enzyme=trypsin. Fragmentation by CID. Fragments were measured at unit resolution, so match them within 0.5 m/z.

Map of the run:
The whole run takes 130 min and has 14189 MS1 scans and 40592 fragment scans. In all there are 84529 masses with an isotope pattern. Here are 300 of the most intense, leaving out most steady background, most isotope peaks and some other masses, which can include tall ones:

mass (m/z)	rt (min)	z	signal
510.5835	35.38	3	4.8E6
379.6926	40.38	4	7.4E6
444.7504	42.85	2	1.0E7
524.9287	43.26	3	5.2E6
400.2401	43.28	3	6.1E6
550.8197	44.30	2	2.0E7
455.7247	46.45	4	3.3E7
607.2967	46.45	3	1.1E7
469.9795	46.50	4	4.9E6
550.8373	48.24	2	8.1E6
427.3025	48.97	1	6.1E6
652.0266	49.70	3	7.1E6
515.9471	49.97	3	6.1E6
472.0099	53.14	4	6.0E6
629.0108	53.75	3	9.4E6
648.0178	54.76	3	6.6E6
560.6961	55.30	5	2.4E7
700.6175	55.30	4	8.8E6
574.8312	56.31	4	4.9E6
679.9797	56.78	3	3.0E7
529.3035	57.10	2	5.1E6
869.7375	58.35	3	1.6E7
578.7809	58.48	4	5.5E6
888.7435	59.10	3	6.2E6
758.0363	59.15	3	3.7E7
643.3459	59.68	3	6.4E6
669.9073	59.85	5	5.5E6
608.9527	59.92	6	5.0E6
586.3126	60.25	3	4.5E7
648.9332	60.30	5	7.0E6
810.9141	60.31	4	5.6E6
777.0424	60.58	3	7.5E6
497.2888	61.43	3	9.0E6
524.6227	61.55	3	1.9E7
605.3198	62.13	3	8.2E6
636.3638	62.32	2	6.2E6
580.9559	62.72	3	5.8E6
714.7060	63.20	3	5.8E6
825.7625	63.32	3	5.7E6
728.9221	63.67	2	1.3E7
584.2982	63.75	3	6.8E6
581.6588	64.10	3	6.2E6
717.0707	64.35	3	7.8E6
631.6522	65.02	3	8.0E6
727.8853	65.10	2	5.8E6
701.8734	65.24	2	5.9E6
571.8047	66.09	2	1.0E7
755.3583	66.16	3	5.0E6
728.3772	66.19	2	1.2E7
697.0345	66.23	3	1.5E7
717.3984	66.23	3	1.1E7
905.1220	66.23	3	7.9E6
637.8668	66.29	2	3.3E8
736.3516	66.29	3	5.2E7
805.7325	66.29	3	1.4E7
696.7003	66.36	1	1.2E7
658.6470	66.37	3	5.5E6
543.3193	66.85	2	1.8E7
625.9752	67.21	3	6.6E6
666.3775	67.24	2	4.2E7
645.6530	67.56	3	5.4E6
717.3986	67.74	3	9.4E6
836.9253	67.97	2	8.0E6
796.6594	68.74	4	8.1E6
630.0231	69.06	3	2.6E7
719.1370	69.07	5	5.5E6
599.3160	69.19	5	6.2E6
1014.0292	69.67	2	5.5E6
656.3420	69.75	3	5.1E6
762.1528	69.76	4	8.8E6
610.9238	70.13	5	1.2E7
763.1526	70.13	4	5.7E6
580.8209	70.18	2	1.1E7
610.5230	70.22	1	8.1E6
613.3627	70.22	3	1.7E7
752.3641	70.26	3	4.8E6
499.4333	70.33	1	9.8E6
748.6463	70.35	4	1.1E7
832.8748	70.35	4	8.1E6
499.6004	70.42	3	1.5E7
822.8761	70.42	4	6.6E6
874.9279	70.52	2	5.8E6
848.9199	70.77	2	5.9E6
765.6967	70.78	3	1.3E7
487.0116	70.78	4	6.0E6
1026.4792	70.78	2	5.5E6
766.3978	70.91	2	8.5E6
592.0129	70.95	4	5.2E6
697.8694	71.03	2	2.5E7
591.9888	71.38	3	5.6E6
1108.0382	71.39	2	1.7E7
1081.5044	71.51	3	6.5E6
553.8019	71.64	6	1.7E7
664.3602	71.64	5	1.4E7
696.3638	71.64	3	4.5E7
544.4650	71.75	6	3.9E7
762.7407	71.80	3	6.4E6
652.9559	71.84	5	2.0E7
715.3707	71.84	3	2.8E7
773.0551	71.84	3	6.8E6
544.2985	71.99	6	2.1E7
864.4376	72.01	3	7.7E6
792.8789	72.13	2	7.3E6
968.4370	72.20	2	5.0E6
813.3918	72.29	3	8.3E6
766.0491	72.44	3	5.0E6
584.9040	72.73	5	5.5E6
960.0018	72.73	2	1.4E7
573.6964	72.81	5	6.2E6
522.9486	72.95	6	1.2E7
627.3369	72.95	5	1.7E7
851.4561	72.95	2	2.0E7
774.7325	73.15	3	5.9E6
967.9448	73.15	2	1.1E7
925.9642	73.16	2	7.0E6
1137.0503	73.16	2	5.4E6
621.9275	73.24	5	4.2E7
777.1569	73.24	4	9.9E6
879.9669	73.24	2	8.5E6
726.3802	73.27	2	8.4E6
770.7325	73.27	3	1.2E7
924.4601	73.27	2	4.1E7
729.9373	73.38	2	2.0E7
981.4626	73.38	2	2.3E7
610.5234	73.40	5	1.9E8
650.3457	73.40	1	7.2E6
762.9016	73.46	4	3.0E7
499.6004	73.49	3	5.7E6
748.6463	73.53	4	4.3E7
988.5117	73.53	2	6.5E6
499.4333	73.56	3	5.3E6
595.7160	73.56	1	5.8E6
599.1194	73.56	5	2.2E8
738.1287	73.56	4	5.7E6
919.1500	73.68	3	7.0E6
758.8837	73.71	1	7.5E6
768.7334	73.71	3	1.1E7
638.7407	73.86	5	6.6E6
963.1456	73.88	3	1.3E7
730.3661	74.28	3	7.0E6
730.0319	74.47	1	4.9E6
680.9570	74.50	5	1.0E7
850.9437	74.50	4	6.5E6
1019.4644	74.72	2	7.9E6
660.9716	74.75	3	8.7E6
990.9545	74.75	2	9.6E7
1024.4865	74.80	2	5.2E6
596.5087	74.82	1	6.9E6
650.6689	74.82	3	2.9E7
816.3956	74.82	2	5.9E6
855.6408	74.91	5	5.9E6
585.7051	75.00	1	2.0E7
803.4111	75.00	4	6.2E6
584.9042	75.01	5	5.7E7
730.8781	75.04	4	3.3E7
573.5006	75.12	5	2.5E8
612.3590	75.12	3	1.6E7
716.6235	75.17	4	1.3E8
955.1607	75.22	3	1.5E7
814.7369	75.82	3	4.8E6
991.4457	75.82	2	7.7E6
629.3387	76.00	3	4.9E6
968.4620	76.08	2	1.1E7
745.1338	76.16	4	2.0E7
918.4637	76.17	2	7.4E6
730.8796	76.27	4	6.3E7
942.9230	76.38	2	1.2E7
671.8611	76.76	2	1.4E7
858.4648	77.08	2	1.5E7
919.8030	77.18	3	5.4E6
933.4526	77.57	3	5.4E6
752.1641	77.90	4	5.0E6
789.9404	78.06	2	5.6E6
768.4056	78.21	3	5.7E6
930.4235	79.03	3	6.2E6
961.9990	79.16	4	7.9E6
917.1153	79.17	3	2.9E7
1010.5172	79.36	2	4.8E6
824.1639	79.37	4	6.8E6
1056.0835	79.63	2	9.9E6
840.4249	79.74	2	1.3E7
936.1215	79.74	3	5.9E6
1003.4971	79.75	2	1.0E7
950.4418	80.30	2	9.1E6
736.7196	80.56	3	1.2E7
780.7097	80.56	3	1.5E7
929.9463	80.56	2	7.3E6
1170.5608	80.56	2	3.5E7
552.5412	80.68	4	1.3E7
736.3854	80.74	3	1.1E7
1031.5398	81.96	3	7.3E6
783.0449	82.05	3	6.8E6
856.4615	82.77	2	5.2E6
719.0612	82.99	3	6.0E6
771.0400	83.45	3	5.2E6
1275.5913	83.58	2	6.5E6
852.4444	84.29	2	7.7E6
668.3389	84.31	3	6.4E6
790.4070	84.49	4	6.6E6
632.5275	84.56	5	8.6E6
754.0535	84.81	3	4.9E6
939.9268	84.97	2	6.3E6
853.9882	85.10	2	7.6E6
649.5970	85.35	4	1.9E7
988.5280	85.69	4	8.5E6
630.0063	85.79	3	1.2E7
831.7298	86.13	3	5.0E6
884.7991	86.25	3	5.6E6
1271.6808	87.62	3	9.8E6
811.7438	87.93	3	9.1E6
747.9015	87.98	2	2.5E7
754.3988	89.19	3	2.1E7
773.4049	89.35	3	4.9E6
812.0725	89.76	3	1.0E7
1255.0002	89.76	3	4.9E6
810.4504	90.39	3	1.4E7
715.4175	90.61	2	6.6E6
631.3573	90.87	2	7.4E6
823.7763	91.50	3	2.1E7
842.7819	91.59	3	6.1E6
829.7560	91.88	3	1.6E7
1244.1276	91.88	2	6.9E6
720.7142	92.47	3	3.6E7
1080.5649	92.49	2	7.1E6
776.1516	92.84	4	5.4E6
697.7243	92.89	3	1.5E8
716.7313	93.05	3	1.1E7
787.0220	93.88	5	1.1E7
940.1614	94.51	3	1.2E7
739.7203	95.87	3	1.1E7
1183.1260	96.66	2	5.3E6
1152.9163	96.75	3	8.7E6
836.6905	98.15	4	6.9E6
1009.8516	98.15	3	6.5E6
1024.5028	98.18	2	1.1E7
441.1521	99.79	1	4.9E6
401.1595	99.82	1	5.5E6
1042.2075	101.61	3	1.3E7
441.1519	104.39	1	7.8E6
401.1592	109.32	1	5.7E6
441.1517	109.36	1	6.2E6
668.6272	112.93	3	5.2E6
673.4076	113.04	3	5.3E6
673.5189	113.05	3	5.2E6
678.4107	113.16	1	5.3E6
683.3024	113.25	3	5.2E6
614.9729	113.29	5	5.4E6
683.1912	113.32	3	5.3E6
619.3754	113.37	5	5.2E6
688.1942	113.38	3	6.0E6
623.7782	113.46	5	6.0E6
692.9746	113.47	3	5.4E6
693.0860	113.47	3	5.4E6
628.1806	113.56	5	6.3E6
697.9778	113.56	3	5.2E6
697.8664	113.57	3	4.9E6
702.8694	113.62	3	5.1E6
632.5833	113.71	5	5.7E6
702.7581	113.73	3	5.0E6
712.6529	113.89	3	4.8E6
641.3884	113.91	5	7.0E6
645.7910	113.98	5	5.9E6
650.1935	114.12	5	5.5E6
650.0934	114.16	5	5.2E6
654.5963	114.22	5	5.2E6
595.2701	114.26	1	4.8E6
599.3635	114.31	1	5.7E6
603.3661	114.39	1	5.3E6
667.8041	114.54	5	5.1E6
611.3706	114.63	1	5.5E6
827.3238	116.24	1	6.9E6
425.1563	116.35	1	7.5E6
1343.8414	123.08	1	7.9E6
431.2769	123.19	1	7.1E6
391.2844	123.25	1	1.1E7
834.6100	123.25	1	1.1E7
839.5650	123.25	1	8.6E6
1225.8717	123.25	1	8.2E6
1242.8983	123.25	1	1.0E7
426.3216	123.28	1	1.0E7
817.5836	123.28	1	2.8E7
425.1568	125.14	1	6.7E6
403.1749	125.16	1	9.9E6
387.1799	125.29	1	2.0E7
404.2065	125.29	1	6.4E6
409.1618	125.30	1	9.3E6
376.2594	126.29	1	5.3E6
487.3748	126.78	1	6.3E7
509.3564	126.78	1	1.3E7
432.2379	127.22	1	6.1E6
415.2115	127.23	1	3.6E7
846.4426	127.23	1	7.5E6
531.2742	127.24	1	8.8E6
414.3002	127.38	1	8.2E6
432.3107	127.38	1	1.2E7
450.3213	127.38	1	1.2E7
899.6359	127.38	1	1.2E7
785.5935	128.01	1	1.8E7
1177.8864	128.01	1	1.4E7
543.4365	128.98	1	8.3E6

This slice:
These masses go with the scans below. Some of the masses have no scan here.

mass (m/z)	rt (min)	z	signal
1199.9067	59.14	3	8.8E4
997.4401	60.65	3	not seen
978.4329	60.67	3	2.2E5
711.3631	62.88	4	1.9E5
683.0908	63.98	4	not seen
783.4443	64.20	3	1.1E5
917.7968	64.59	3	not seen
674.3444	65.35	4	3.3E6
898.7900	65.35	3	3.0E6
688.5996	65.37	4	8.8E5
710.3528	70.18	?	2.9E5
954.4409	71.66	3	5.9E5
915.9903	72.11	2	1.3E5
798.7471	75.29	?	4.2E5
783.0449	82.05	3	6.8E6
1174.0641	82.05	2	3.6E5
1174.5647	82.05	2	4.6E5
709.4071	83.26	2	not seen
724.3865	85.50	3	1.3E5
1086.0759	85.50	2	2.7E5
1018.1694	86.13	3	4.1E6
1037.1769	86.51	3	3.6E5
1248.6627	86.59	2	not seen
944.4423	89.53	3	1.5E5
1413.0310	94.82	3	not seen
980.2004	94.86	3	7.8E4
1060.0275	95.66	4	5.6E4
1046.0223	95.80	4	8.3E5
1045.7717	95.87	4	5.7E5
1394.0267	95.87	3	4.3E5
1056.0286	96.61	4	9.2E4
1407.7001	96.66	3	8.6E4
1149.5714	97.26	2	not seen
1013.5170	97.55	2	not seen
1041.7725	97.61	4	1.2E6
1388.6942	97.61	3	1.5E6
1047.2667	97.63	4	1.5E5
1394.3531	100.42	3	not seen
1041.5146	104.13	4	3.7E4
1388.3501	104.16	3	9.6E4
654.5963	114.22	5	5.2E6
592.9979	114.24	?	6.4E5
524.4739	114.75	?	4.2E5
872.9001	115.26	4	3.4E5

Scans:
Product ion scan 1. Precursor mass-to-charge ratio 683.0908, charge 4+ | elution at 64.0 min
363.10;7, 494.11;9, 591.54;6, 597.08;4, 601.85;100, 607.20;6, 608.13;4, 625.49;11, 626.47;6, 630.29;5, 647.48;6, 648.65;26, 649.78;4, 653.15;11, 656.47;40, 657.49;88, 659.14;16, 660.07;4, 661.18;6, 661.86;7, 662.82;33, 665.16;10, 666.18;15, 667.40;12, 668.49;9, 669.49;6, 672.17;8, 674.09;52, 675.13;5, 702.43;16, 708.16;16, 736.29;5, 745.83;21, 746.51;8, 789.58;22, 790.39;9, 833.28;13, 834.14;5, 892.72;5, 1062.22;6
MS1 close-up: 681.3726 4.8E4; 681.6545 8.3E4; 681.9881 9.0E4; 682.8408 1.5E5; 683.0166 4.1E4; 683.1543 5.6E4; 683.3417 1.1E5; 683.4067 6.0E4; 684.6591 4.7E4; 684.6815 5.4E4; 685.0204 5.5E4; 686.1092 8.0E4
Candidate: REGLLHSSHISEELTTTTEIMMGR isolated at M+1
Conf.: 60%
Could also be: none close
What each peak is: 363.10: y3 | 494.11: y4 | 607.20: y5 | 736.29: y6 | 674.09: b12(2+) | 708.16: b19(3+) | 745.83: b20(3+) | 789.58: b21(3+) | 833.28: b22(3+) | 665.16: b18(3+) or b12-H2O(2+)

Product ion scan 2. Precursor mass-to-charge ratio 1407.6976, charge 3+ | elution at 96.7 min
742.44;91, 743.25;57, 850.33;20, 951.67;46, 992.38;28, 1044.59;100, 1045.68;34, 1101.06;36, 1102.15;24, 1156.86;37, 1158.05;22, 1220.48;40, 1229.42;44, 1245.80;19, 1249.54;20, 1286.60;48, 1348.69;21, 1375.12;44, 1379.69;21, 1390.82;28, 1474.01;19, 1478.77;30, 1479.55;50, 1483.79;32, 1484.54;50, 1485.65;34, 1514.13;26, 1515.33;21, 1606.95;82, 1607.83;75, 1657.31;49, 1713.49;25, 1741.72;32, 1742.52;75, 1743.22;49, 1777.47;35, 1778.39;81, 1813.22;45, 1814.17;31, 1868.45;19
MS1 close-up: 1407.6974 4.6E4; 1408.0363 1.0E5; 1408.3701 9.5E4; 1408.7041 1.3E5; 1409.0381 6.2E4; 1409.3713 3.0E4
Candidate: QNLLQAAGNVGQASGELLQQIGESDTDPH[Carbamidomethyl]FQDVLMQLAK
Conf.: 20%
Could also be: QNLLQAAGNVGQASGELLQQIGESDTDPHFQDVLM[Carbamidomethyl]QLAK, 10%; QNLLQAAGNVGQASGELLQQIGESDTDPHFQD[Carbamidomethyl]VLMQLAK, 5%
What each peak is (best match): 1483.79: y12 | 742.44: y12(2+) | 850.33: y14(2+) | 951.67: y16(2+) | 1044.59: y18(2+) | 1101.06: y19(2+) | 1229.42: y21(2+) | 1478.77: y26(2+) | 1514.13: y27(2+) | 1606.95: y29(2+) | 1713.49: y31(2+) | 1741.72: y32(2+) | 1777.47: y33(2+) | 1813.22: y34(2+) | 1245.80: y35-H2O(3+) | 992.38: b10-NH3

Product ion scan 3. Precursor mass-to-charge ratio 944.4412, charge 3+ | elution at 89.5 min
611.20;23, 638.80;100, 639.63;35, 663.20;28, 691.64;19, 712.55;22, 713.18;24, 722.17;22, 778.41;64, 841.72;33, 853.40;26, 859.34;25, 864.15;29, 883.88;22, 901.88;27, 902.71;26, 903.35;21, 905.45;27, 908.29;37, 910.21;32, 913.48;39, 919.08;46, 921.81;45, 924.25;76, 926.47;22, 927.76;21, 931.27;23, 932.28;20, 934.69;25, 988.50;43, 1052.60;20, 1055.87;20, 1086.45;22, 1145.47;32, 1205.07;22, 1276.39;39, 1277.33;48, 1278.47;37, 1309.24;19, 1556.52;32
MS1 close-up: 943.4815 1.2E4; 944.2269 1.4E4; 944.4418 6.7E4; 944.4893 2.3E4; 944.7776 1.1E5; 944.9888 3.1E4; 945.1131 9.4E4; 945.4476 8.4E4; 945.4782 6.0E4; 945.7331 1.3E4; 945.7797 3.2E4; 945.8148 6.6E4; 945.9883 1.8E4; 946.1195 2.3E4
Candidate: QLGESFSGIYC[Carbamidomethyl]SLLPLGC[Carbamidomethyl]WSADSQR
Conf.: 60%
Could also be: none close
What each peak is: 663.20: y6 | 1276.39: y11 | 638.80: y11(2+) | 919.08: b9 | 722.17: b13(2+) | 778.41: b14(2+) | 883.88: b16(2+)

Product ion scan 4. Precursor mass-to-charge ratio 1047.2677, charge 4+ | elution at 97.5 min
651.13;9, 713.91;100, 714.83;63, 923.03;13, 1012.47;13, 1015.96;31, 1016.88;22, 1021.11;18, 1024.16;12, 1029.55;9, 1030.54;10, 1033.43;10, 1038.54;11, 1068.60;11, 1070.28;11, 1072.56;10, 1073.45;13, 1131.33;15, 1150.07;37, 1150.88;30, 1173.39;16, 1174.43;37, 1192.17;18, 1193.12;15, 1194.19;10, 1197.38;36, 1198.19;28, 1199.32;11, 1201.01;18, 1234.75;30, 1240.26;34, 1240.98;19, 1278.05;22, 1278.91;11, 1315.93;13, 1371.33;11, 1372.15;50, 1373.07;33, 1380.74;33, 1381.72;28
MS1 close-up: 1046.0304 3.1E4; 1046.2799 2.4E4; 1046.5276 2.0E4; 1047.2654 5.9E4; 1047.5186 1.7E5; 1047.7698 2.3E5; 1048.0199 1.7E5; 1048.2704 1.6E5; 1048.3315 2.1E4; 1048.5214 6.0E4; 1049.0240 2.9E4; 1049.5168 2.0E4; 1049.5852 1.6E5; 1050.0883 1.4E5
Candidate: QNLLQAAGNVGQASGELLQQIGESDTDPHFQDVLMQLAK with a sodium ion in place of a proton (+21.982 Da); the site is not settled
Conf.: 40%
Could also be: none close
What each peak is: 713.91: y12(2+) | 923.03: y16(2+) | 1015.96: y18(2+) | 1072.56: y19(2+) | 1201.01: y21(2+) | 1150.07: y32(3+) | 1197.38: y34(3+) | 1240.26: y35(3+) | 1380.74: b27(2+) | 1038.54: a11

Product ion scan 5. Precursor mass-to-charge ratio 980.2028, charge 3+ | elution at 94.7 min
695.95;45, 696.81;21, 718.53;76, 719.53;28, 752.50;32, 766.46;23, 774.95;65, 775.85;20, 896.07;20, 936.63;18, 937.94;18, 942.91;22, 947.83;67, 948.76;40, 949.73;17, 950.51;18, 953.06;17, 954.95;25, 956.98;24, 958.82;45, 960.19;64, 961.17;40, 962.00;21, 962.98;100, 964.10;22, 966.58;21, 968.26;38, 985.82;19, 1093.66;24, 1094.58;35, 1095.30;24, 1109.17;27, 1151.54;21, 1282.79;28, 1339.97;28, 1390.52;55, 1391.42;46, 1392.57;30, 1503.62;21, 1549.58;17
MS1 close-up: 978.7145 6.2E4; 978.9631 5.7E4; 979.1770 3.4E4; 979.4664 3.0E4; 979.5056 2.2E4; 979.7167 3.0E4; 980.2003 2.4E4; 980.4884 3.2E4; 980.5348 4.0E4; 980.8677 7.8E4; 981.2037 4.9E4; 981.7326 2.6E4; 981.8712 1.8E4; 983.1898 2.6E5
Candidate: [Carbamidomethyl]-LAQKVPTANLENVLPLAEDFTEILSR
Conf.: 35%
Could also be: none close
What each peak is: 1390.52: y12 | 695.95: y12(2+) | 1503.62: y13 | 752.50: y13(2+) | 1093.66: b10 | 774.95: b14(2+) | 1282.79: b23(2+) | 718.53: b13(2+) or y6 | 1391.42: y12 iso1

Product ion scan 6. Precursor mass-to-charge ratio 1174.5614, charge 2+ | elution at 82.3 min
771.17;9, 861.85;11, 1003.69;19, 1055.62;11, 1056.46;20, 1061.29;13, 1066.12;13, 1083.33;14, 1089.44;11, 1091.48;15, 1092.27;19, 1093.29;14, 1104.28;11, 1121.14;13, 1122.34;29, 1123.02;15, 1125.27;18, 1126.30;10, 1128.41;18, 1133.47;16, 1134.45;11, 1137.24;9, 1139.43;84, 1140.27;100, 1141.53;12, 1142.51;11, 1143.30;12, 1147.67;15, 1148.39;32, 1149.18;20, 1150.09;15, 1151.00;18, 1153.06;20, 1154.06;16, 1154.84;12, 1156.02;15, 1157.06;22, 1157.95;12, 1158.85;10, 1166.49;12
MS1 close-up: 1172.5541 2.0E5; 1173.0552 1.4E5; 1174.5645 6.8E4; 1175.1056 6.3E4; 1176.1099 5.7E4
Candidate: unknown

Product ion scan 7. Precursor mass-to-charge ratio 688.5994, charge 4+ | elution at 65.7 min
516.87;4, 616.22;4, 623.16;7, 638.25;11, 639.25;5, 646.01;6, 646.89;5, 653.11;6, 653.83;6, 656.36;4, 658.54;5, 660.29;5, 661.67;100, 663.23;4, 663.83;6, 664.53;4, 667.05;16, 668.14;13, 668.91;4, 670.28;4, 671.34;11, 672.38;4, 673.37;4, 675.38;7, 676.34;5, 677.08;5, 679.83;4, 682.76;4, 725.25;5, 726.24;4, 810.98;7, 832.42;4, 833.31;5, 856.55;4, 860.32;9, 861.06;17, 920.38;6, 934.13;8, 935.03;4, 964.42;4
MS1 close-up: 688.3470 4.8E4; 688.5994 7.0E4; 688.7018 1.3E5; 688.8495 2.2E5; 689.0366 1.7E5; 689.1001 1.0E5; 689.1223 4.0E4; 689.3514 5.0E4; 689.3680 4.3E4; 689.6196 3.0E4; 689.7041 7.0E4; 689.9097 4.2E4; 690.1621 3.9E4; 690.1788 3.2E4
Candidate: [Carbamidomethyl]-ALEATTEHIRQELAVFC[Carbamidomethyl]SPEPPAK
Conf.: 20%
Could also be: ALEATTEH[Carbamidomethyl]IRQELAVFC[Carbamidomethyl]SPEPPAK, 10%
What each peak is (best match): 638.25: y6 | 725.25: y7 | 860.32: b15(2+) | 639.25: y6 iso1

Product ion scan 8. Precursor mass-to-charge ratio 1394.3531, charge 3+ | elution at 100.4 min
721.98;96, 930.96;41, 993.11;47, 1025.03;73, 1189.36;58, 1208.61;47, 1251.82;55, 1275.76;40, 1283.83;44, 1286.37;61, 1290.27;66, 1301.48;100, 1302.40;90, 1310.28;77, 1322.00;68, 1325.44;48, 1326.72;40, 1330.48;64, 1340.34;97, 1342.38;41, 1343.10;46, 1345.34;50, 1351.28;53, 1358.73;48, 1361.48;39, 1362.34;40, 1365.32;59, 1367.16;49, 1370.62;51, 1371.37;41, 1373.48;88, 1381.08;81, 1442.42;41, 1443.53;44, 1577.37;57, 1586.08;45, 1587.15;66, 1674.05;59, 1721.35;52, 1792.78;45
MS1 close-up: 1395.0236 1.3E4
Candidate: QN[Deamidated]LLQAAGNVGQASGELLQQIGESDTDPHFQDVLM[Oxidation]QLAK
Conf.: 15%
Could also be: QNLLQAAGN[Deamidated]VGQASGELLQQIGESDTDPHFQDVLM[Oxidation]QLAK, 10%; QNLLQ[Deamidated]AAGNVGQASGELLQQIGESDTDPHFQDVLM[Oxidation]QLAK, 5%; QNLLQAAGNVGQASGELLQ[Deamidated]QIGESDTDPHFQDVLM[Oxidation]QLAK, 5%
What each peak is (best match): 1208.61: y10 | 721.98: y12(2+) | 1322.00: y23(2+) | 1586.08: y29(2+) | 1721.35: y32(2+) | 1792.78: y34(2+) | 1275.76: y36(3+) | 1370.62: b27(2+)

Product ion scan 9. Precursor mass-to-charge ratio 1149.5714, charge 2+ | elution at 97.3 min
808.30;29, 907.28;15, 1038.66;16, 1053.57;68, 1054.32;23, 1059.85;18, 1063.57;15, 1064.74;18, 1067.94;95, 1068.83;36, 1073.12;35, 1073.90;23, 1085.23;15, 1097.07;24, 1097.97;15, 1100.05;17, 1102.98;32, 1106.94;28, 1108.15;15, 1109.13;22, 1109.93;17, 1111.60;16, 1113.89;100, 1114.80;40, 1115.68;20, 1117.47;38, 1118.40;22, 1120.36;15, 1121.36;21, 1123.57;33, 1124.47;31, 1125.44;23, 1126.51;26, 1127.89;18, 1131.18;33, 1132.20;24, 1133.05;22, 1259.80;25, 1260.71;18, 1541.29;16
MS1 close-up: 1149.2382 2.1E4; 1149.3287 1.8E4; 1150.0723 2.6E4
Candidate: [Carbamidomethyl]-SIATTLIDDTSSEVLDELYR
Conf.: 35%
Could also be: none close
What each peak is: 808.30: y6 | 907.28: y7 | 1123.57: y9

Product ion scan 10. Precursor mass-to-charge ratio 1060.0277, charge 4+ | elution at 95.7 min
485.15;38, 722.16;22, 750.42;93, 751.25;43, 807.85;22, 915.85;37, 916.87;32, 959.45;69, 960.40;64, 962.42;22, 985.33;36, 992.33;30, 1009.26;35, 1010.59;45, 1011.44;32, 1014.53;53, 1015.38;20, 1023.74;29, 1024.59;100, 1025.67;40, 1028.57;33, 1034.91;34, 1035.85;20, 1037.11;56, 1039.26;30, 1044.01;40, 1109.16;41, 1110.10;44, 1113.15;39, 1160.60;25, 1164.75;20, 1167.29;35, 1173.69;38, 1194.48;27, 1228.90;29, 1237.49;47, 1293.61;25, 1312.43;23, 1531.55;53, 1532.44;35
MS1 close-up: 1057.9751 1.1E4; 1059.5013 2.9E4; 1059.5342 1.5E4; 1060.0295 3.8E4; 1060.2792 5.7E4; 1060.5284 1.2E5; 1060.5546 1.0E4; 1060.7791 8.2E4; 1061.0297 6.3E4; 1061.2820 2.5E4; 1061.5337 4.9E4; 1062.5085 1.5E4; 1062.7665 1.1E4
Candidate: QNLLQAAGNVGQASGELLQQIGESDTDPH[Carbamidomethyl]FQDVLM[Oxidation]QLAK
Conf.: 25%
Could also be: QNLLQAAGNVGQASGELLQQIGESDTDPHFQD[Carbamidomethyl]VLM[Oxidation]QLAK, 5%
What each peak is (best match): 750.42: y12(2+) | 807.85: y13(2+) | 959.45: y16(2+) | 1109.16: y19(2+) | 1237.49: y21(2+) | 1293.61: y22(2+) | 1110.10: y30(3+) | 1167.29: y32(3+) | 1194.48: b12 | 1160.60: b23(2+) | 1312.43: b26(2+) | 1228.90: y21-NH3(2+)

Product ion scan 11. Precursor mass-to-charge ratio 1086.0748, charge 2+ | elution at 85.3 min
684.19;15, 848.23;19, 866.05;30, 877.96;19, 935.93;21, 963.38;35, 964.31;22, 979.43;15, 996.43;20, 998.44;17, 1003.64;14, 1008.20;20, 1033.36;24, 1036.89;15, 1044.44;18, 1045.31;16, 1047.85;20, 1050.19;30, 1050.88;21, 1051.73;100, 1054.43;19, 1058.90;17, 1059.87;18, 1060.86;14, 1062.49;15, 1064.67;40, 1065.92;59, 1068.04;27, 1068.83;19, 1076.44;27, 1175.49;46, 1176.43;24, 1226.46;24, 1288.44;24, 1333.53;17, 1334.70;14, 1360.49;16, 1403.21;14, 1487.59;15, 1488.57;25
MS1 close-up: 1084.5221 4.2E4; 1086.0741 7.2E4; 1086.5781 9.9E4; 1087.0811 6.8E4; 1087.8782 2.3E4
Candidate: LTSDPAVQAIVLDTASDVLDK
Conf.: 90%
Could also be: none close
What each peak is: 848.23: y8 | 963.38: y9 | 1076.44: y10 | 1175.49: y11 | 1487.59: y14 | 877.96: y17(2+) | 684.19: b7 | 996.43: b10 | 979.43: b10-NH3 | 964.31: y9 iso1 | 1176.43: y11 iso1

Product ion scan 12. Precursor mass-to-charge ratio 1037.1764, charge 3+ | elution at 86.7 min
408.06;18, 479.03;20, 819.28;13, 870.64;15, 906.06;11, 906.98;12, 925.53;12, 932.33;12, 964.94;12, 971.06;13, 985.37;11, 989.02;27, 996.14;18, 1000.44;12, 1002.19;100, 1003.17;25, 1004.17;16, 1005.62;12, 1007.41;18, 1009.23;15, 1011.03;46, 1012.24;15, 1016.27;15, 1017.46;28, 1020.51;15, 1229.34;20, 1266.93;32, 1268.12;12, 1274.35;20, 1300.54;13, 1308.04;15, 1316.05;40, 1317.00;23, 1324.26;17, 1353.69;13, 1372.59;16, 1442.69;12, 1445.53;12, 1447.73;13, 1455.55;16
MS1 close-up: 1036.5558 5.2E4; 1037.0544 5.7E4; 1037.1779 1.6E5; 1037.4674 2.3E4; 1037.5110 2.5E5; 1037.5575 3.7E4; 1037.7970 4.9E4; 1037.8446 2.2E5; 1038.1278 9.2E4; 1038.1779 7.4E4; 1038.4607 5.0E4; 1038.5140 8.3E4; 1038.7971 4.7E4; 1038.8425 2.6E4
Candidate: [Carbamidomethyl]-TEDSGLQTQVIAAATQC[Carbamidomethyl]ALSTSQLVAC[Carbamidomethyl]TK
Conf.: 30%
Could also be: none close
What each peak is: 408.06: y3 | 479.03: y4 | 819.28: y7 | 1007.41: y9 | 1017.46: b9 | 1229.34: b11 | 1300.54: b12 | 1442.69: b14 | 1266.93: b24(2+) | 1316.05: b25(2+)

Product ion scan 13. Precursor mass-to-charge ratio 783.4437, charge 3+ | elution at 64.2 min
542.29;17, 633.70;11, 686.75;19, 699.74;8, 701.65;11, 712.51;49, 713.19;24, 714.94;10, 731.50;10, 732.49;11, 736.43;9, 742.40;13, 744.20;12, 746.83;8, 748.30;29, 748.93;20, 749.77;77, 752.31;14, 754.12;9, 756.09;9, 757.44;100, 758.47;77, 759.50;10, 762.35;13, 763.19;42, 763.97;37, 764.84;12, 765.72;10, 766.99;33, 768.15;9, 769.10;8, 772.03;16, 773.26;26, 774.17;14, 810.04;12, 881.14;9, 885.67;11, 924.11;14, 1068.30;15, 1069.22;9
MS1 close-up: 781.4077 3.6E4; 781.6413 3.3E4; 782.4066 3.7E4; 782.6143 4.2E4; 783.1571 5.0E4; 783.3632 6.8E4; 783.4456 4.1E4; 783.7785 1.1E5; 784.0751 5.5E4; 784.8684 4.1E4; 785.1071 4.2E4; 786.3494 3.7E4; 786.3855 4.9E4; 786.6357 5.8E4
Candidate: no confident match

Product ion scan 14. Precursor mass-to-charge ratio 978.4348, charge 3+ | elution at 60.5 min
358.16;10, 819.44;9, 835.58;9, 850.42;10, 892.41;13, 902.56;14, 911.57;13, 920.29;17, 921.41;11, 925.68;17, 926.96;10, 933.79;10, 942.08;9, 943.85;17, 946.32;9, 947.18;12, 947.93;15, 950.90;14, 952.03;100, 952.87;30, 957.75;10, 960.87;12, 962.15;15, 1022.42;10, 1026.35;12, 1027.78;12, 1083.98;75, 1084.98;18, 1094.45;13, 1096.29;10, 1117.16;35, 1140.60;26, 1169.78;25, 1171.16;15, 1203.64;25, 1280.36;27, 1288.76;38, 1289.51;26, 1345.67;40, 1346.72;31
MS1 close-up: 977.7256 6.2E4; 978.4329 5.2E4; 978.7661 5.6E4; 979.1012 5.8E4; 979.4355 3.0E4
Candidate: ADQC[Carbamidomethyl]YEDVRVSQTTWDSGFC[Carbamidomethyl]AVNPK
Conf.: 90%
Could also be: none close
What each peak is: 358.16: y3 | 835.58: y7 | 892.41: y8 | 1094.45: y10 | 1280.36: y11 | 1026.35: y18(2+) | 1083.98: y19(2+) | 920.29: b15(2+) | 1203.64: b20(2+) | 1288.76: b22(2+) | 1345.67: b23(2+) | 911.57: b15-H2O(2+)

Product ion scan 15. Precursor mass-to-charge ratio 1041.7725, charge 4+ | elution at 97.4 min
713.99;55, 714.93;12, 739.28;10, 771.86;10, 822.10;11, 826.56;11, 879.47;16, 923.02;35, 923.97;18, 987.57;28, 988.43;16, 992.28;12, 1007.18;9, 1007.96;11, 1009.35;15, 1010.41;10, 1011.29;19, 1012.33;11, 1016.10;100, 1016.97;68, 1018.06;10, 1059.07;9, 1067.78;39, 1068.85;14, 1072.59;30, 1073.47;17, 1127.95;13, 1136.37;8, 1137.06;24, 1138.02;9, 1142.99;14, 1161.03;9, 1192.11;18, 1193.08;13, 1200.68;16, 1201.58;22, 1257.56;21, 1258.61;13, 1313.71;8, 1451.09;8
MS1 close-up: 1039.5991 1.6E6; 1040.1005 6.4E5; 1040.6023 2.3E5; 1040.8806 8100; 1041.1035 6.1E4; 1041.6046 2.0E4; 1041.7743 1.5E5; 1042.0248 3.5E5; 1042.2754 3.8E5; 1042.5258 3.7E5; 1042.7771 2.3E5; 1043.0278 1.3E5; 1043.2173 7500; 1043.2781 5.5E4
Candidate: QNLLQAAGNVGQASGELLQQIGESDTDPHFQDVLMQLAK
Conf.: 90%
Could also be: none close
What each peak is: 713.99: y12(2+) | 822.10: y14(2+) | 879.47: y15(2+) | 923.02: y16(2+) | 987.57: y17(2+) | 1016.10: y18(2+) | 1072.59: y19(2+) | 1200.68: y21(2+) | 1257.56: y22(2+) | 1313.71: y23(2+) | 739.28: b7 | 1009.35: b10 | 1011.29: b20(2+) | 1067.78: b21(2+) | 1010.41: b10 iso1

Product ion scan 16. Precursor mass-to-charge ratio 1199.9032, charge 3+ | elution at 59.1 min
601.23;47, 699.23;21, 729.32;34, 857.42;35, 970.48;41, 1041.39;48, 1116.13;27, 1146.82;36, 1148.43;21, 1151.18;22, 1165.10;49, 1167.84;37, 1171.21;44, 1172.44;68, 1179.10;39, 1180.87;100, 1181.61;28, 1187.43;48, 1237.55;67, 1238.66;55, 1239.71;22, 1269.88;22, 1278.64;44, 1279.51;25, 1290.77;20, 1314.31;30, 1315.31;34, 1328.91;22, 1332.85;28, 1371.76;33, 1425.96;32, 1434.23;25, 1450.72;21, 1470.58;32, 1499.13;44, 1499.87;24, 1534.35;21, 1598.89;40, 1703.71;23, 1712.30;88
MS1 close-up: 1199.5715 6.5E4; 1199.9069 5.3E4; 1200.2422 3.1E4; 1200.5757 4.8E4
Candidate: RGNNSAVGSN[Deamidated]ADLTIEEDEEEEPVALQQAQQVR
Conf.: 70%
Could also be: none close
What each peak is: 601.23: y5 | 729.32: y6 | 857.42: y7 | 970.48: y8 | 1041.39: y9 | 1237.55: y11 | 1171.21: y20(2+) | 1499.87: y27(2+) | 699.23: b7 | 1180.87: b22(2+) | 1314.31: b25(2+) | 1499.13: b28(2+) | 1598.89: b30(2+) | 1712.30: b32(2+) | 1269.88: b24-H2O(2+) | 1703.71: b32-NH3(2+) or b32-H2O(2+) | 1238.66: y11 iso1

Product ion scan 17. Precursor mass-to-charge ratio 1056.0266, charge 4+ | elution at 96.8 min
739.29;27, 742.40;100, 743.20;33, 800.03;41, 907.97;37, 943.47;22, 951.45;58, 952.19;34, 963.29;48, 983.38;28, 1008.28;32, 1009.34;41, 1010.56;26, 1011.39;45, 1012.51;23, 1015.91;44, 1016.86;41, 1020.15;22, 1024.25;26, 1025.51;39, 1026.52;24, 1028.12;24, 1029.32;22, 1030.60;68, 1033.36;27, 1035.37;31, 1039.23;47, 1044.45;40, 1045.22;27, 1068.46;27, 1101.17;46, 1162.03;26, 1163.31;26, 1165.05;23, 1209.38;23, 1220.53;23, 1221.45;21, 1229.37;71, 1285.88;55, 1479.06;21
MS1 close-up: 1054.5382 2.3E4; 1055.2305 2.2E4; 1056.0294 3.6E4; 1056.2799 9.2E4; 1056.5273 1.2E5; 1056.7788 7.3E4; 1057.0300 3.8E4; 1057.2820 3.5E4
Candidate: QNLLQAAGNVGQASGELLQQIGESDTDPH[Carbamidomethyl]FQDVLMQLAK
Conf.: 20%
Could also be: QNLLQAAGNVGQASGELLQQIGESDTDPHFQDVLM[Carbamidomethyl]QLAK, 10%; QNLLQAAGNVGQASGELLQQIGESDTDPHFQD[Carbamidomethyl]VLMQLAK, 5%
What each peak is (best match): 742.40: y12(2+) | 800.03: y13(2+) | 907.97: y15(2+) | 1015.91: y17(2+) | 1044.45: y18(2+) | 1101.17: y19(2+) | 1165.05: y20(2+) | 1229.37: y21(2+) | 1285.88: y22(2+) | 1479.06: y26(2+) | 739.29: b7 | 1009.34: b10 | 1011.39: b20(2+)

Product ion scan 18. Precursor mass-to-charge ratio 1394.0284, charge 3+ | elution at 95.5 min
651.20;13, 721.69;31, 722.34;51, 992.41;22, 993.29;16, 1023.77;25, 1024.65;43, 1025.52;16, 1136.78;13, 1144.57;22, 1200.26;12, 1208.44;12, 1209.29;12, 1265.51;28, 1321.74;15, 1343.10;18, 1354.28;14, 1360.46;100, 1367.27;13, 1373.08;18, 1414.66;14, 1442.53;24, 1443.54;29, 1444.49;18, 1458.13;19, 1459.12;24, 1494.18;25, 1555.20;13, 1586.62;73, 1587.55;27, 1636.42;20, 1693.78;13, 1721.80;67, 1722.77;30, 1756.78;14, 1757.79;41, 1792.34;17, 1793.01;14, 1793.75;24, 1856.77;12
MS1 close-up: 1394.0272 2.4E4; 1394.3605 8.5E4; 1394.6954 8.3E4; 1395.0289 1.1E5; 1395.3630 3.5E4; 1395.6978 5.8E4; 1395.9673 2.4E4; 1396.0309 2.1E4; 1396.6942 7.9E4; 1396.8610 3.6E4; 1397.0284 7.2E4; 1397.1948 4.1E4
Candidate: QNLLQAAGNVGQASGELLQQIGESDTDPHFQDVLM[Oxidation]QLAK
Conf.: 90%
Could also be: none close
What each peak is: 1442.53: y12 | 1144.57: y20(2+) | 1321.74: y23(2+) | 1414.66: y25(2+) | 1458.13: y26(2+) | 1494.18: y27(2+) | 1586.62: y29(2+) | 1721.80: y32(2+) | 1792.34: y34(2+) | 1856.77: y35(2+) | 651.20: b6-NH3 | 992.41: b10-NH3 | 722.34: b7-NH3 or y12(2+) | 1208.44: y10 or y21(2+) | 1265.51: b13 or y22(2+) | 1756.78: y33(2+) or y15-NH3 | 993.29: b10-NH3 iso1

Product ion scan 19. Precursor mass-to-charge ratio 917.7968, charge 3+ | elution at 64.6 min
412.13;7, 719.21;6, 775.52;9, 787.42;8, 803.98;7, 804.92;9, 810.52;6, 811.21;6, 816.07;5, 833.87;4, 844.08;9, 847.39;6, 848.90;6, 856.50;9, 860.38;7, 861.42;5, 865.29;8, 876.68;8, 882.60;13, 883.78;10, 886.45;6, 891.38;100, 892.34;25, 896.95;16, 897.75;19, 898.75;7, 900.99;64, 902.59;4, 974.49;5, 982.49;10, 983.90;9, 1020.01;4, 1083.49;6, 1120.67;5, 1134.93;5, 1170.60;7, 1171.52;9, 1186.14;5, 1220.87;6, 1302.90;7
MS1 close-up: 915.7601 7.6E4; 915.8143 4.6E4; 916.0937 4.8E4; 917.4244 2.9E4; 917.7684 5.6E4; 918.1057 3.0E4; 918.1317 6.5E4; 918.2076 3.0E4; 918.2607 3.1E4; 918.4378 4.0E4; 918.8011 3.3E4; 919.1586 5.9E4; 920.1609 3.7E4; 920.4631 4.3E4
Candidate: [Carbamidomethyl]-ALEATTEHIRQELAVFC[Carbamidomethyl]SPEPPAK
Conf.: 25%
Could also be: ALEATTEH[Carbamidomethyl]IRQELAVFC[Carbamidomethyl]SPEPPAK, 5%
What each peak is (best match): 412.13: y4 | 865.29: y15(2+) | 775.52: b13(2+) | 811.21: b14(2+) | 860.38: b15(2+) | 1170.60: b20(2+)

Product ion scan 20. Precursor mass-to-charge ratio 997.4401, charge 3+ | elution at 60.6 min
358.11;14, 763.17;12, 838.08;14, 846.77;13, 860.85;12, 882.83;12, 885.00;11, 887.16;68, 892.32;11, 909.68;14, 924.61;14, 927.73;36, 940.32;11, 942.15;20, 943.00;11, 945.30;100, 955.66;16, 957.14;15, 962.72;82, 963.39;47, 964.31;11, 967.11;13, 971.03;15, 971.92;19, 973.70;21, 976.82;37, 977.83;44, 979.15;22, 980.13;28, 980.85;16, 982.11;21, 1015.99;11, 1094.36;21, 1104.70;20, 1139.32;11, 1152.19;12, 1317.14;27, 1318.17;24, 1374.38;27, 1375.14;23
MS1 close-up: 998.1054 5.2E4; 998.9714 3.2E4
Candidate: [Carbamidomethyl]-ADQC[Carbamidomethyl]YEDVRVSQTTWDSGFC[Carbamidomethyl]AVNPK
Conf.: 25%
Could also be: AD[Carbamidomethyl]QC[Carbamidomethyl]YEDVRVSQTTWDSGFC[Carbamidomethyl]AVNPK, 5%
What each peak is (best match): 358.11: y3 | 892.32: y8 | 979.15: y9 | 1094.36: y10 | 976.82: y17(2+) | 1152.19: b19(2+) | 1317.14: b22(2+) | 846.77: b14-H2O(2+) | 940.32: b15-NH3(2+) or b15-H2O(2+) | 1374.38: y23(2+) or b23(2+)

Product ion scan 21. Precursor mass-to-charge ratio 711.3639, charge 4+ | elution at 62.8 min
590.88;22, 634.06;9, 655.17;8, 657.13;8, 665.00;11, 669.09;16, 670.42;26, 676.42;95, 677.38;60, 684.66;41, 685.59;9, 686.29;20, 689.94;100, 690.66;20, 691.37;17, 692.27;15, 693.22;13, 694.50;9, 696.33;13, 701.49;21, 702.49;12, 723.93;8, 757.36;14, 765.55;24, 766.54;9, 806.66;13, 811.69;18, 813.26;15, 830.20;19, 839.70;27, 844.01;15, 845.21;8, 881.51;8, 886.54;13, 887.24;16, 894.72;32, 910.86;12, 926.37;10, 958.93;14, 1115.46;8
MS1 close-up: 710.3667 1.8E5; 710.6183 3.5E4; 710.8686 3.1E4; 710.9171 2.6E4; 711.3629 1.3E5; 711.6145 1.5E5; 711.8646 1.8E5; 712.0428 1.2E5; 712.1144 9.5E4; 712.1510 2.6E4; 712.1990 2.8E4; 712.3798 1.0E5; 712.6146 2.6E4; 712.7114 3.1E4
Candidate: IAQLEEELEEEQGN[Deamidated]TELINDRLKK
Conf.: 35%
Could also be: IAQLEEELEEEQGNTELIN[Deamidated]DRLKK, 30%; IAQLEEELEEEQGNTELINDR[Deamidated]LKK, 15%
What each peak is (best match): 886.54: y7 | 701.49: y12(2+) | 765.55: y13(2+) | 830.20: y14(2+) | 894.72: y15(2+) | 958.93: y16(2+) | 684.66: b6 | 813.26: b7 | 926.37: b8 | 685.59: b6 iso1

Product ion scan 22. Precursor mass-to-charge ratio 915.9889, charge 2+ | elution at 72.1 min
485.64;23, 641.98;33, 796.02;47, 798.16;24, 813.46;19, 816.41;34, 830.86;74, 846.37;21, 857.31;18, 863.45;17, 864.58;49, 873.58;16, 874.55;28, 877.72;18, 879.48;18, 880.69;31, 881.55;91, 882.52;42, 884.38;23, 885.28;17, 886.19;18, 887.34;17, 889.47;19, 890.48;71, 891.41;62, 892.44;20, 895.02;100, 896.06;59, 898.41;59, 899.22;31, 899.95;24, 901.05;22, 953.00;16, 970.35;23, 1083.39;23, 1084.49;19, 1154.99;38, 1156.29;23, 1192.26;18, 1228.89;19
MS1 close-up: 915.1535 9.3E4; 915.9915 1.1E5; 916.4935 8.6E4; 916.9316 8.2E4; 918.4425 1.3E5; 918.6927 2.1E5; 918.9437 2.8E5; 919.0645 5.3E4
Candidate: no reliable match

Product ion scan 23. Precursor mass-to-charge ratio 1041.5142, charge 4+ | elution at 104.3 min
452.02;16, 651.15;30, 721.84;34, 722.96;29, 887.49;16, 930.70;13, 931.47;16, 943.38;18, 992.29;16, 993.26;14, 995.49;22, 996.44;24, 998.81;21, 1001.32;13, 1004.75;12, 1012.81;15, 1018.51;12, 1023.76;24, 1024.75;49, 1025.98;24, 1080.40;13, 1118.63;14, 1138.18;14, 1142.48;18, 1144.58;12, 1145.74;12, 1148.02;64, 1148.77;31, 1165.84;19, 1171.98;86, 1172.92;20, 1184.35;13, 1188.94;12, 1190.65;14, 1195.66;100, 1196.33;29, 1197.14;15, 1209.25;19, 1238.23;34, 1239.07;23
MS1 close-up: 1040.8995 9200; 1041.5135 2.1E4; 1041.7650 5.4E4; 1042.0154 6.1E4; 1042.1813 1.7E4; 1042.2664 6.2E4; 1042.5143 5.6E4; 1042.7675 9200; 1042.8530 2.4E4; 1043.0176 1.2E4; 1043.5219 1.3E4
Candidate: [Gln->pyro-Glu]-QNLLQAAGNVGQASGELLQQIGESDTDPHFQDVLM[Oxidation]QLAK
Conf.: 90%
Could also be: none close
What each peak is: 721.84: y12(2+) | 887.49: y15(2+) | 995.49: y17(2+) | 1023.76: y18(2+) | 1080.40: y19(2+) | 1144.58: y20(2+) | 1148.02: y32(3+) | 1238.23: y35(3+) | 452.02: b4 | 651.15: b6 | 992.29: b10 | 1195.66: b24(2+)

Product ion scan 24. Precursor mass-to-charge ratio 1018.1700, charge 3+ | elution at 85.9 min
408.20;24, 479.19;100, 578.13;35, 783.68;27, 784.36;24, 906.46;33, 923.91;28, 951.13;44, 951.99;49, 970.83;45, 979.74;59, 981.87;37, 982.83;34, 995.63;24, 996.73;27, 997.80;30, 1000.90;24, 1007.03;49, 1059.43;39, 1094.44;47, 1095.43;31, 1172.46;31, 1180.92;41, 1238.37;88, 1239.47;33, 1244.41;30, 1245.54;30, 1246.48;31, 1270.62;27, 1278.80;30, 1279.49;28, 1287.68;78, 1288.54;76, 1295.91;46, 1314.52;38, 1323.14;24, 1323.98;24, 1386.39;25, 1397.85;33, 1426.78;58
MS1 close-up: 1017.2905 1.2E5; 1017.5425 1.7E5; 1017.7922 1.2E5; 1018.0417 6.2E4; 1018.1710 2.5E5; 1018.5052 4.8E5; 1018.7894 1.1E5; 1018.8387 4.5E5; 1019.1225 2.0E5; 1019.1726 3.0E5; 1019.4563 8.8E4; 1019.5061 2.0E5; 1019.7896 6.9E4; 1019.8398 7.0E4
Candidate: TEDSGLQTQVIAAATQC[Carbamidomethyl]ALSTSQLVAC[Carbamidomethyl]TK
Conf.: 90%
Could also be: none close
What each peak is: 408.20: y3 | 479.19: y4 | 578.13: y5 | 906.46: y8 | 1094.44: y10 | 783.68: y14(2+) | 997.80: y19(2+) | 1059.43: b10 | 1172.46: b11 | 1314.52: b13 | 923.91: b18(2+) | 979.74: b19(2+) | 1238.37: b24(2+) | 1287.68: b25(2+) | 1323.14: b26(2+) | 970.83: b19-H2O(2+) | 1278.80: y12 or b25-H2O(2+) | 1095.43: y10 iso1

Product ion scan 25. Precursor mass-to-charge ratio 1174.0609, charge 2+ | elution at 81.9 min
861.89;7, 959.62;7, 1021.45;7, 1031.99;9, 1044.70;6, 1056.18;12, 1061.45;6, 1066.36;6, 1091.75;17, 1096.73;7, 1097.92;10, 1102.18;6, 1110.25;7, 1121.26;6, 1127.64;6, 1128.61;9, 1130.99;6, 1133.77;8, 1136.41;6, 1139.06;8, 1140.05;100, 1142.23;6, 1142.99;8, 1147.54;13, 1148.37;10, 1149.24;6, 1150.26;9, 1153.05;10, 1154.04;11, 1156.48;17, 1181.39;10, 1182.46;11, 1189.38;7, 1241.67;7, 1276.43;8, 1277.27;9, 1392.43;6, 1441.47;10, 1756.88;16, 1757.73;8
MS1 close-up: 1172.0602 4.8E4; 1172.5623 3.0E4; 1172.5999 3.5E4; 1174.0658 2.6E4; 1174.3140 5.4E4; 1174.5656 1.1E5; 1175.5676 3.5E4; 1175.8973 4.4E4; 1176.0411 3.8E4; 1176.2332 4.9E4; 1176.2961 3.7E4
Candidate: ARGEELDEDLFLQLTGGHEAF
Conf.: 90%
Could also be: none close
What each peak is: 959.62: y9 | 1031.99: y18(2+) | 1128.61: b10 | 1056.18: b19(2+) | 1091.75: b20(2+)

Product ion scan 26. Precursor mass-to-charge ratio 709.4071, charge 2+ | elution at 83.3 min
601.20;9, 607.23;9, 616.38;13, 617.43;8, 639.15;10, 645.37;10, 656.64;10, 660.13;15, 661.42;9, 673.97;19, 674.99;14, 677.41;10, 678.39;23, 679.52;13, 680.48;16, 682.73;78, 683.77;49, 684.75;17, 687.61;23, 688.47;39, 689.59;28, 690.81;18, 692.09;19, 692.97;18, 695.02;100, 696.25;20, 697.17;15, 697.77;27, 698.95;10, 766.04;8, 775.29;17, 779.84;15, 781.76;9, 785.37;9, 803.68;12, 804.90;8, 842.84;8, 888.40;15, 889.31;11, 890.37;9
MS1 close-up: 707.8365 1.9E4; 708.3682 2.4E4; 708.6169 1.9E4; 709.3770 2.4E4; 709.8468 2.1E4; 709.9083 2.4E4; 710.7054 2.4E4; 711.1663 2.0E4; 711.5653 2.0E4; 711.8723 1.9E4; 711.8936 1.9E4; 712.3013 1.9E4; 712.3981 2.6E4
Candidate: SVETLLDLIMKR
Conf.: 90%
Could also be: none close
What each peak is: 775.29: y6 | 888.40: y7 | 889.31: y7 iso1

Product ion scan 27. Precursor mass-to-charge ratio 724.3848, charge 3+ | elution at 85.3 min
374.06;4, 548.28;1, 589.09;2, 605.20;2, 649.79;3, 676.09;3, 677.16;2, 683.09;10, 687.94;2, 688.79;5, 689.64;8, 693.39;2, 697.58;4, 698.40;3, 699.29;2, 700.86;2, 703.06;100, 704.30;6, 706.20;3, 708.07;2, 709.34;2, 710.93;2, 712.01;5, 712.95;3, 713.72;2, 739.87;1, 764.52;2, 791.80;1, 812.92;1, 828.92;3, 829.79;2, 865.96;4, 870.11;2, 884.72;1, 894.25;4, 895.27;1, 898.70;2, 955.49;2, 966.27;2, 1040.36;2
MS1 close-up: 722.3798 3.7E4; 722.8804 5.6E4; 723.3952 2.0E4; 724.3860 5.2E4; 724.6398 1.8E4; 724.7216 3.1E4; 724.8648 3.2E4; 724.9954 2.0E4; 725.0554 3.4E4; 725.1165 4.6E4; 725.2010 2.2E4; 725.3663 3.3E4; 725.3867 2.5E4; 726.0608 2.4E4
Candidate: LTSDPAVQAIVLDTASDVLDK
Conf.: 60%
Could also be: none close
What each peak is: none made

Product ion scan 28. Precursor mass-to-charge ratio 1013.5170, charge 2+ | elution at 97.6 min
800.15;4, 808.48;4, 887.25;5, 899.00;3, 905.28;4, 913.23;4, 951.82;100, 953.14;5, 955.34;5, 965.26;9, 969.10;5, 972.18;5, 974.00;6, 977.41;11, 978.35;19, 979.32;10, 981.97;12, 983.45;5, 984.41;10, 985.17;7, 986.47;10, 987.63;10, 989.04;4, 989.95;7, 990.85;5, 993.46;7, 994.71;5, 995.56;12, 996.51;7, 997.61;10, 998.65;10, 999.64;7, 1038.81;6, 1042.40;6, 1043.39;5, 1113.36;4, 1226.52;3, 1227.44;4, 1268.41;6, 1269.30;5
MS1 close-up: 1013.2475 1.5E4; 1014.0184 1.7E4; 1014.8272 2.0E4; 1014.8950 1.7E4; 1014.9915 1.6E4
Candidate: [Carbamidomethyl]-NNAASEGVLASFFNSLLSK
Conf.: 35%
Could also be: none close
What each peak is: 808.48: y7 | 955.34: y8 | 1042.40: y9 | 1113.36: y10 | 1226.52: y11 | 800.15: b8 | 913.23: b9 | 984.41: b10

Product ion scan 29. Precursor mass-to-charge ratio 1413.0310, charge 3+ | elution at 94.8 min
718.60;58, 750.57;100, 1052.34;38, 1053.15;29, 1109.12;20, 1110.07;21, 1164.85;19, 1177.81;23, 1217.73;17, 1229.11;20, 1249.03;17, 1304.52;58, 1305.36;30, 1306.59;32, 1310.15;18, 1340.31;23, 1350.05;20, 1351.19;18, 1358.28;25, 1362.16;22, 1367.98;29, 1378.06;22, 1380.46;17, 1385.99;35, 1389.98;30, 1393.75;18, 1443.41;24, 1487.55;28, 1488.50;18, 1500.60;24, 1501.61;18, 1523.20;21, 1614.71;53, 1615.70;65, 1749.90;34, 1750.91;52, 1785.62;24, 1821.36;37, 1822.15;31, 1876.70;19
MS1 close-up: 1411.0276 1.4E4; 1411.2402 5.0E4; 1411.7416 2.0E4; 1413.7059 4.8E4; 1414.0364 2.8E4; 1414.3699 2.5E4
Candidate: QNLLQAAGNVGQASGELLQQIGESD[Carbamidomethyl]TDPHFQDVLM[Oxidation]QLAK
Conf.: 15%
Could also be: QNLLQAAGNVGQASGELLQQIGE[Carbamidomethyl]SDTDPHFQDVLM[Oxidation]QLAK, 15%; QNLLQAAGNVGQASGELLQQIGESDTDPH[Carbamidomethyl]FQDVLM[Oxidation]QLAK, 5%
What each peak is (best match): 1109.12: y19(2+) | 1350.05: y23(2+) | 1443.41: y25(2+) | 1614.71: y29(2+) | 1110.07: y30(3+) | 1749.90: y32(2+) | 1785.62: y33(2+) | 1821.36: y34(2+) | 1750.91: b33-H2O(2+)

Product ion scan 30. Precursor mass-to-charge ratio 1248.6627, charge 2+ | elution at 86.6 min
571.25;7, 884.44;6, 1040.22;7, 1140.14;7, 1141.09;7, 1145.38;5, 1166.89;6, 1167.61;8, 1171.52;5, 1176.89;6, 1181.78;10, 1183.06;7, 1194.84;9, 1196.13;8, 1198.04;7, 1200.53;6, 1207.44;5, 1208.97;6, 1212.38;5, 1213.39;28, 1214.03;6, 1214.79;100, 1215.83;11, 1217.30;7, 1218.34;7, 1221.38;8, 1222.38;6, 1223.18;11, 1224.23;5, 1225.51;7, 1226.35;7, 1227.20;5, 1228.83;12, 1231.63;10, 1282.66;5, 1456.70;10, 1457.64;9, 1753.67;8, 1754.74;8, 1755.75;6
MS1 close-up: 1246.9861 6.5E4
Candidate: LLDLSSNPSIDESQLSLIADLPR
Conf.: 60%
Could also be: none close
What each peak is: 571.25: y5 | 884.44: y8 | 1212.38: y11 | 1456.70: y13 | 1753.67: y16 | 1183.06: y22-H2O(2+) | 1457.64: y13 iso1 | 1754.74: y16 iso1

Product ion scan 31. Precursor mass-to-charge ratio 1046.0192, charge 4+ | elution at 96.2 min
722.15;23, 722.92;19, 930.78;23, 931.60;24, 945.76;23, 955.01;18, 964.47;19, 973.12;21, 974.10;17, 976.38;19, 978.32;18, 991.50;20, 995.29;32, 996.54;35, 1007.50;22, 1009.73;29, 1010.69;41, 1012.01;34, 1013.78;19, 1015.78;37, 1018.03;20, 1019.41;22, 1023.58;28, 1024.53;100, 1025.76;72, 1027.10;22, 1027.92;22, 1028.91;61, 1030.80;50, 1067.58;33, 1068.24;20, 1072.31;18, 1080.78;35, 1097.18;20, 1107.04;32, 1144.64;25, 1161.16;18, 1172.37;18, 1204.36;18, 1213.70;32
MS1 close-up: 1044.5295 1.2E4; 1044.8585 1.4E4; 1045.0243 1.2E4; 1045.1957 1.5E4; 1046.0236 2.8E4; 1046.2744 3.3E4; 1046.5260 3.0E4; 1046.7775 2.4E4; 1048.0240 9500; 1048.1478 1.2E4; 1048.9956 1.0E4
Candidate: QNLLQAAGNVGQASGELLQQIGESDTDPHFQDVLM[Oxidation]QLAK isolated at M+1
Conf.: 20%
Could also be: QNLLQAAGNVGQASGELLQQIGESDTDPHFQ[Deamidated]DVLM[Oxidation]QLAK, 10%; QNLLQAAGNVGQASGELLQQIGESDTDPHFQDVLM[Oxidation]Q[Deamidated]LAK, 10%
What each peak is (best match): 1080.78: y19(2+) | 1144.64: y20(2+) | 996.54: y27(3+) | 1009.73: b10 | 1067.58: b21(2+) | 1204.36: b24(2+) | 991.50: b10-H2O

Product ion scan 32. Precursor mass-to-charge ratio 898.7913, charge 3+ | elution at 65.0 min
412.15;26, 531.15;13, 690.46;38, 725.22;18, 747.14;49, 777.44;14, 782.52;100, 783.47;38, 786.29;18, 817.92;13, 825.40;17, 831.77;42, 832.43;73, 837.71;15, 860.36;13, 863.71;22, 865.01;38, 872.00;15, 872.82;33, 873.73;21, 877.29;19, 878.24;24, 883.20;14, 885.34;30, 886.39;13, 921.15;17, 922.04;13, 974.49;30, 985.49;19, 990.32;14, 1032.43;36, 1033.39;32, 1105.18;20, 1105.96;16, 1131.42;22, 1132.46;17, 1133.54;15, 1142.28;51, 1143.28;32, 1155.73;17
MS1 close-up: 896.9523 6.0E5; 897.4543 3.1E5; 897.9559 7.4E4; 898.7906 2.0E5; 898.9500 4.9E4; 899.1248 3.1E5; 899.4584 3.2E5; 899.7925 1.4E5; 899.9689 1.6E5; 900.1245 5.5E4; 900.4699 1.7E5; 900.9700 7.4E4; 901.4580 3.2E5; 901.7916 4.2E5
Candidate: ALEATTEHIRQELAVFC[Carbamidomethyl]SPEPPAK
Conf.: 99%
Could also be: none close
What each peak is: 412.15: y4 | 725.22: y7 | 885.34: y8 | 1032.43: y9 | 1131.42: y10 | 865.01: y15(2+) | 990.32: y17(2+) | 1105.18: y19(2+) | 1155.73: y20(2+) | 837.71: y22(3+) | 690.46: b12(2+) | 747.14: b13(2+) | 782.52: b14(2+) | 832.43: b15(2+) | 985.49: b17(2+) | 1142.28: b20(2+) | 886.39: y8 iso1 | 1132.46: y10 iso1

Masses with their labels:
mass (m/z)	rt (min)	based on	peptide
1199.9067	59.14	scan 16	RGNNSAVGSN[Deamidated]ADLTIEEDEEEEPVALQQAQQVR (uncertain)
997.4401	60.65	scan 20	[Carbamidomethyl]-ADQC[Carbamidomethyl]YEDVRVSQTTWDSGFC[Carbamidomethyl]AVNPK (only a guess)
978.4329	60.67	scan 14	ADQC[Carbamidomethyl]YEDVRVSQTTWDSGFC[Carbamidomethyl]AVNPK
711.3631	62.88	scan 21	IAQLEEELEEEQGN[Deamidated]TELINDRLKK (site uncertain)
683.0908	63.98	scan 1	REGLLHSSHISEELTTTTEIMMGR isolated at M+1 (uncertain)
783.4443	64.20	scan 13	unknown
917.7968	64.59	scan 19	[Carbamidomethyl]-ALEATTEHIRQELAVFC[Carbamidomethyl]SPEPPAK (only a guess)
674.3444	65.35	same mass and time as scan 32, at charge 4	ALEATTEHIRQELAVFC[Carbamidomethyl]SPEPPAK
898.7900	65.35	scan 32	ALEATTEHIRQELAVFC[Carbamidomethyl]SPEPPAK
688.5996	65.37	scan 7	[Carbamidomethyl]-ALEATTEHIRQELAVFC[Carbamidomethyl]SPEPPAK (only a guess)
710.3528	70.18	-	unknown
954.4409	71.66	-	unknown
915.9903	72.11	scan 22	unknown
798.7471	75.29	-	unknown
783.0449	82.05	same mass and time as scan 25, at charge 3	ARGEELDEDLFLQLTGGHEAF
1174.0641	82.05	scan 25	ARGEELDEDLFLQLTGGHEAF
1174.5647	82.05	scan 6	unknown
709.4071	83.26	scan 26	SVETLLDLIMKR
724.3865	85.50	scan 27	LTSDPAVQAIVLDTASDVLDK (uncertain)
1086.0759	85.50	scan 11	LTSDPAVQAIVLDTASDVLDK
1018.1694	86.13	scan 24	TEDSGLQTQVIAAATQC[Carbamidomethyl]ALSTSQLVAC[Carbamidomethyl]TK
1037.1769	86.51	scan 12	[Carbamidomethyl]-TEDSGLQTQVIAAATQC[Carbamidomethyl]ALSTSQLVAC[Carbamidomethyl]TK (only a guess)
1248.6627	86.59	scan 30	LLDLSSNPSIDESQLSLIADLPR (uncertain)
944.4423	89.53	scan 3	QLGESFSGIYC[Carbamidomethyl]SLLPLGC[Carbamidomethyl]WSADSQR (uncertain)
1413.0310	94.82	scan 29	QNLLQAAGNVGQASGELLQQIGESD[Carbamidomethyl]TDPHFQDVLM[Oxidation]QLAK (only a guess)
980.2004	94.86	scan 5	[Carbamidomethyl]-LAQKVPTANLENVLPLAEDFTEILSR (only a guess)
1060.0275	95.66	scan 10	QNLLQAAGNVGQASGELLQQIGESDTDPH[Carbamidomethyl]FQDVLM[Oxidation]QLAK (only a guess)
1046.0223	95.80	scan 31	QNLLQAAGNVGQASGELLQQIGESDTDPHFQDVLM[Oxidation]QLAK isolated at M+1 (only a guess)
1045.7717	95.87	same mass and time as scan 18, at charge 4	QNLLQAAGNVGQASGELLQQIGESDTDPHFQDVLM[Oxidation]QLAK
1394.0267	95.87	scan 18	QNLLQAAGNVGQASGELLQQIGESDTDPHFQDVLM[Oxidation]QLAK
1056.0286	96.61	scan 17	QNLLQAAGNVGQASGELLQQIGESDTDPH[Carbamidomethyl]FQDVLMQLAK (only a guess)
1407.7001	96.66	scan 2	QNLLQAAGNVGQASGELLQQIGESDTDPH[Carbamidomethyl]FQDVLMQLAK (only a guess)
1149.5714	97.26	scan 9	[Carbamidomethyl]-SIATTLIDDTSSEVLDELYR (only a guess)
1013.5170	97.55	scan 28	[Carbamidomethyl]-NNAASEGVLASFFNSLLSK (only a guess)
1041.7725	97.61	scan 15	QNLLQAAGNVGQASGELLQQIGESDTDPHFQDVLMQLAK
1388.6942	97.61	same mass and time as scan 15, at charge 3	QNLLQAAGNVGQASGELLQQIGESDTDPHFQDVLMQLAK
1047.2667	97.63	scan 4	QNLLQAAGNVGQASGELLQQIGESDTDPHFQDVLMQLAK with a sodium ion in place of a proton (+21.982 Da); the site is not settled (only a guess)
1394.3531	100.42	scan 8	QN[Deamidated]LLQAAGNVGQASGELLQQIGESDTDPHFQDVLM[Oxidation]QLAK (only a guess)
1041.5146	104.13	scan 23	[Gln->pyro-Glu]-QNLLQAAGNVGQASGELLQQIGESDTDPHFQDVLM[Oxidation]QLAK
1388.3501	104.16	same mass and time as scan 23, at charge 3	[Gln->pyro-Glu]-QNLLQAAGNVGQASGELLQQIGESDTDPHFQDVLM[Oxidation]QLAK
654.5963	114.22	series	probably an ethoxylated polymer, in a series with steps of C2H4O
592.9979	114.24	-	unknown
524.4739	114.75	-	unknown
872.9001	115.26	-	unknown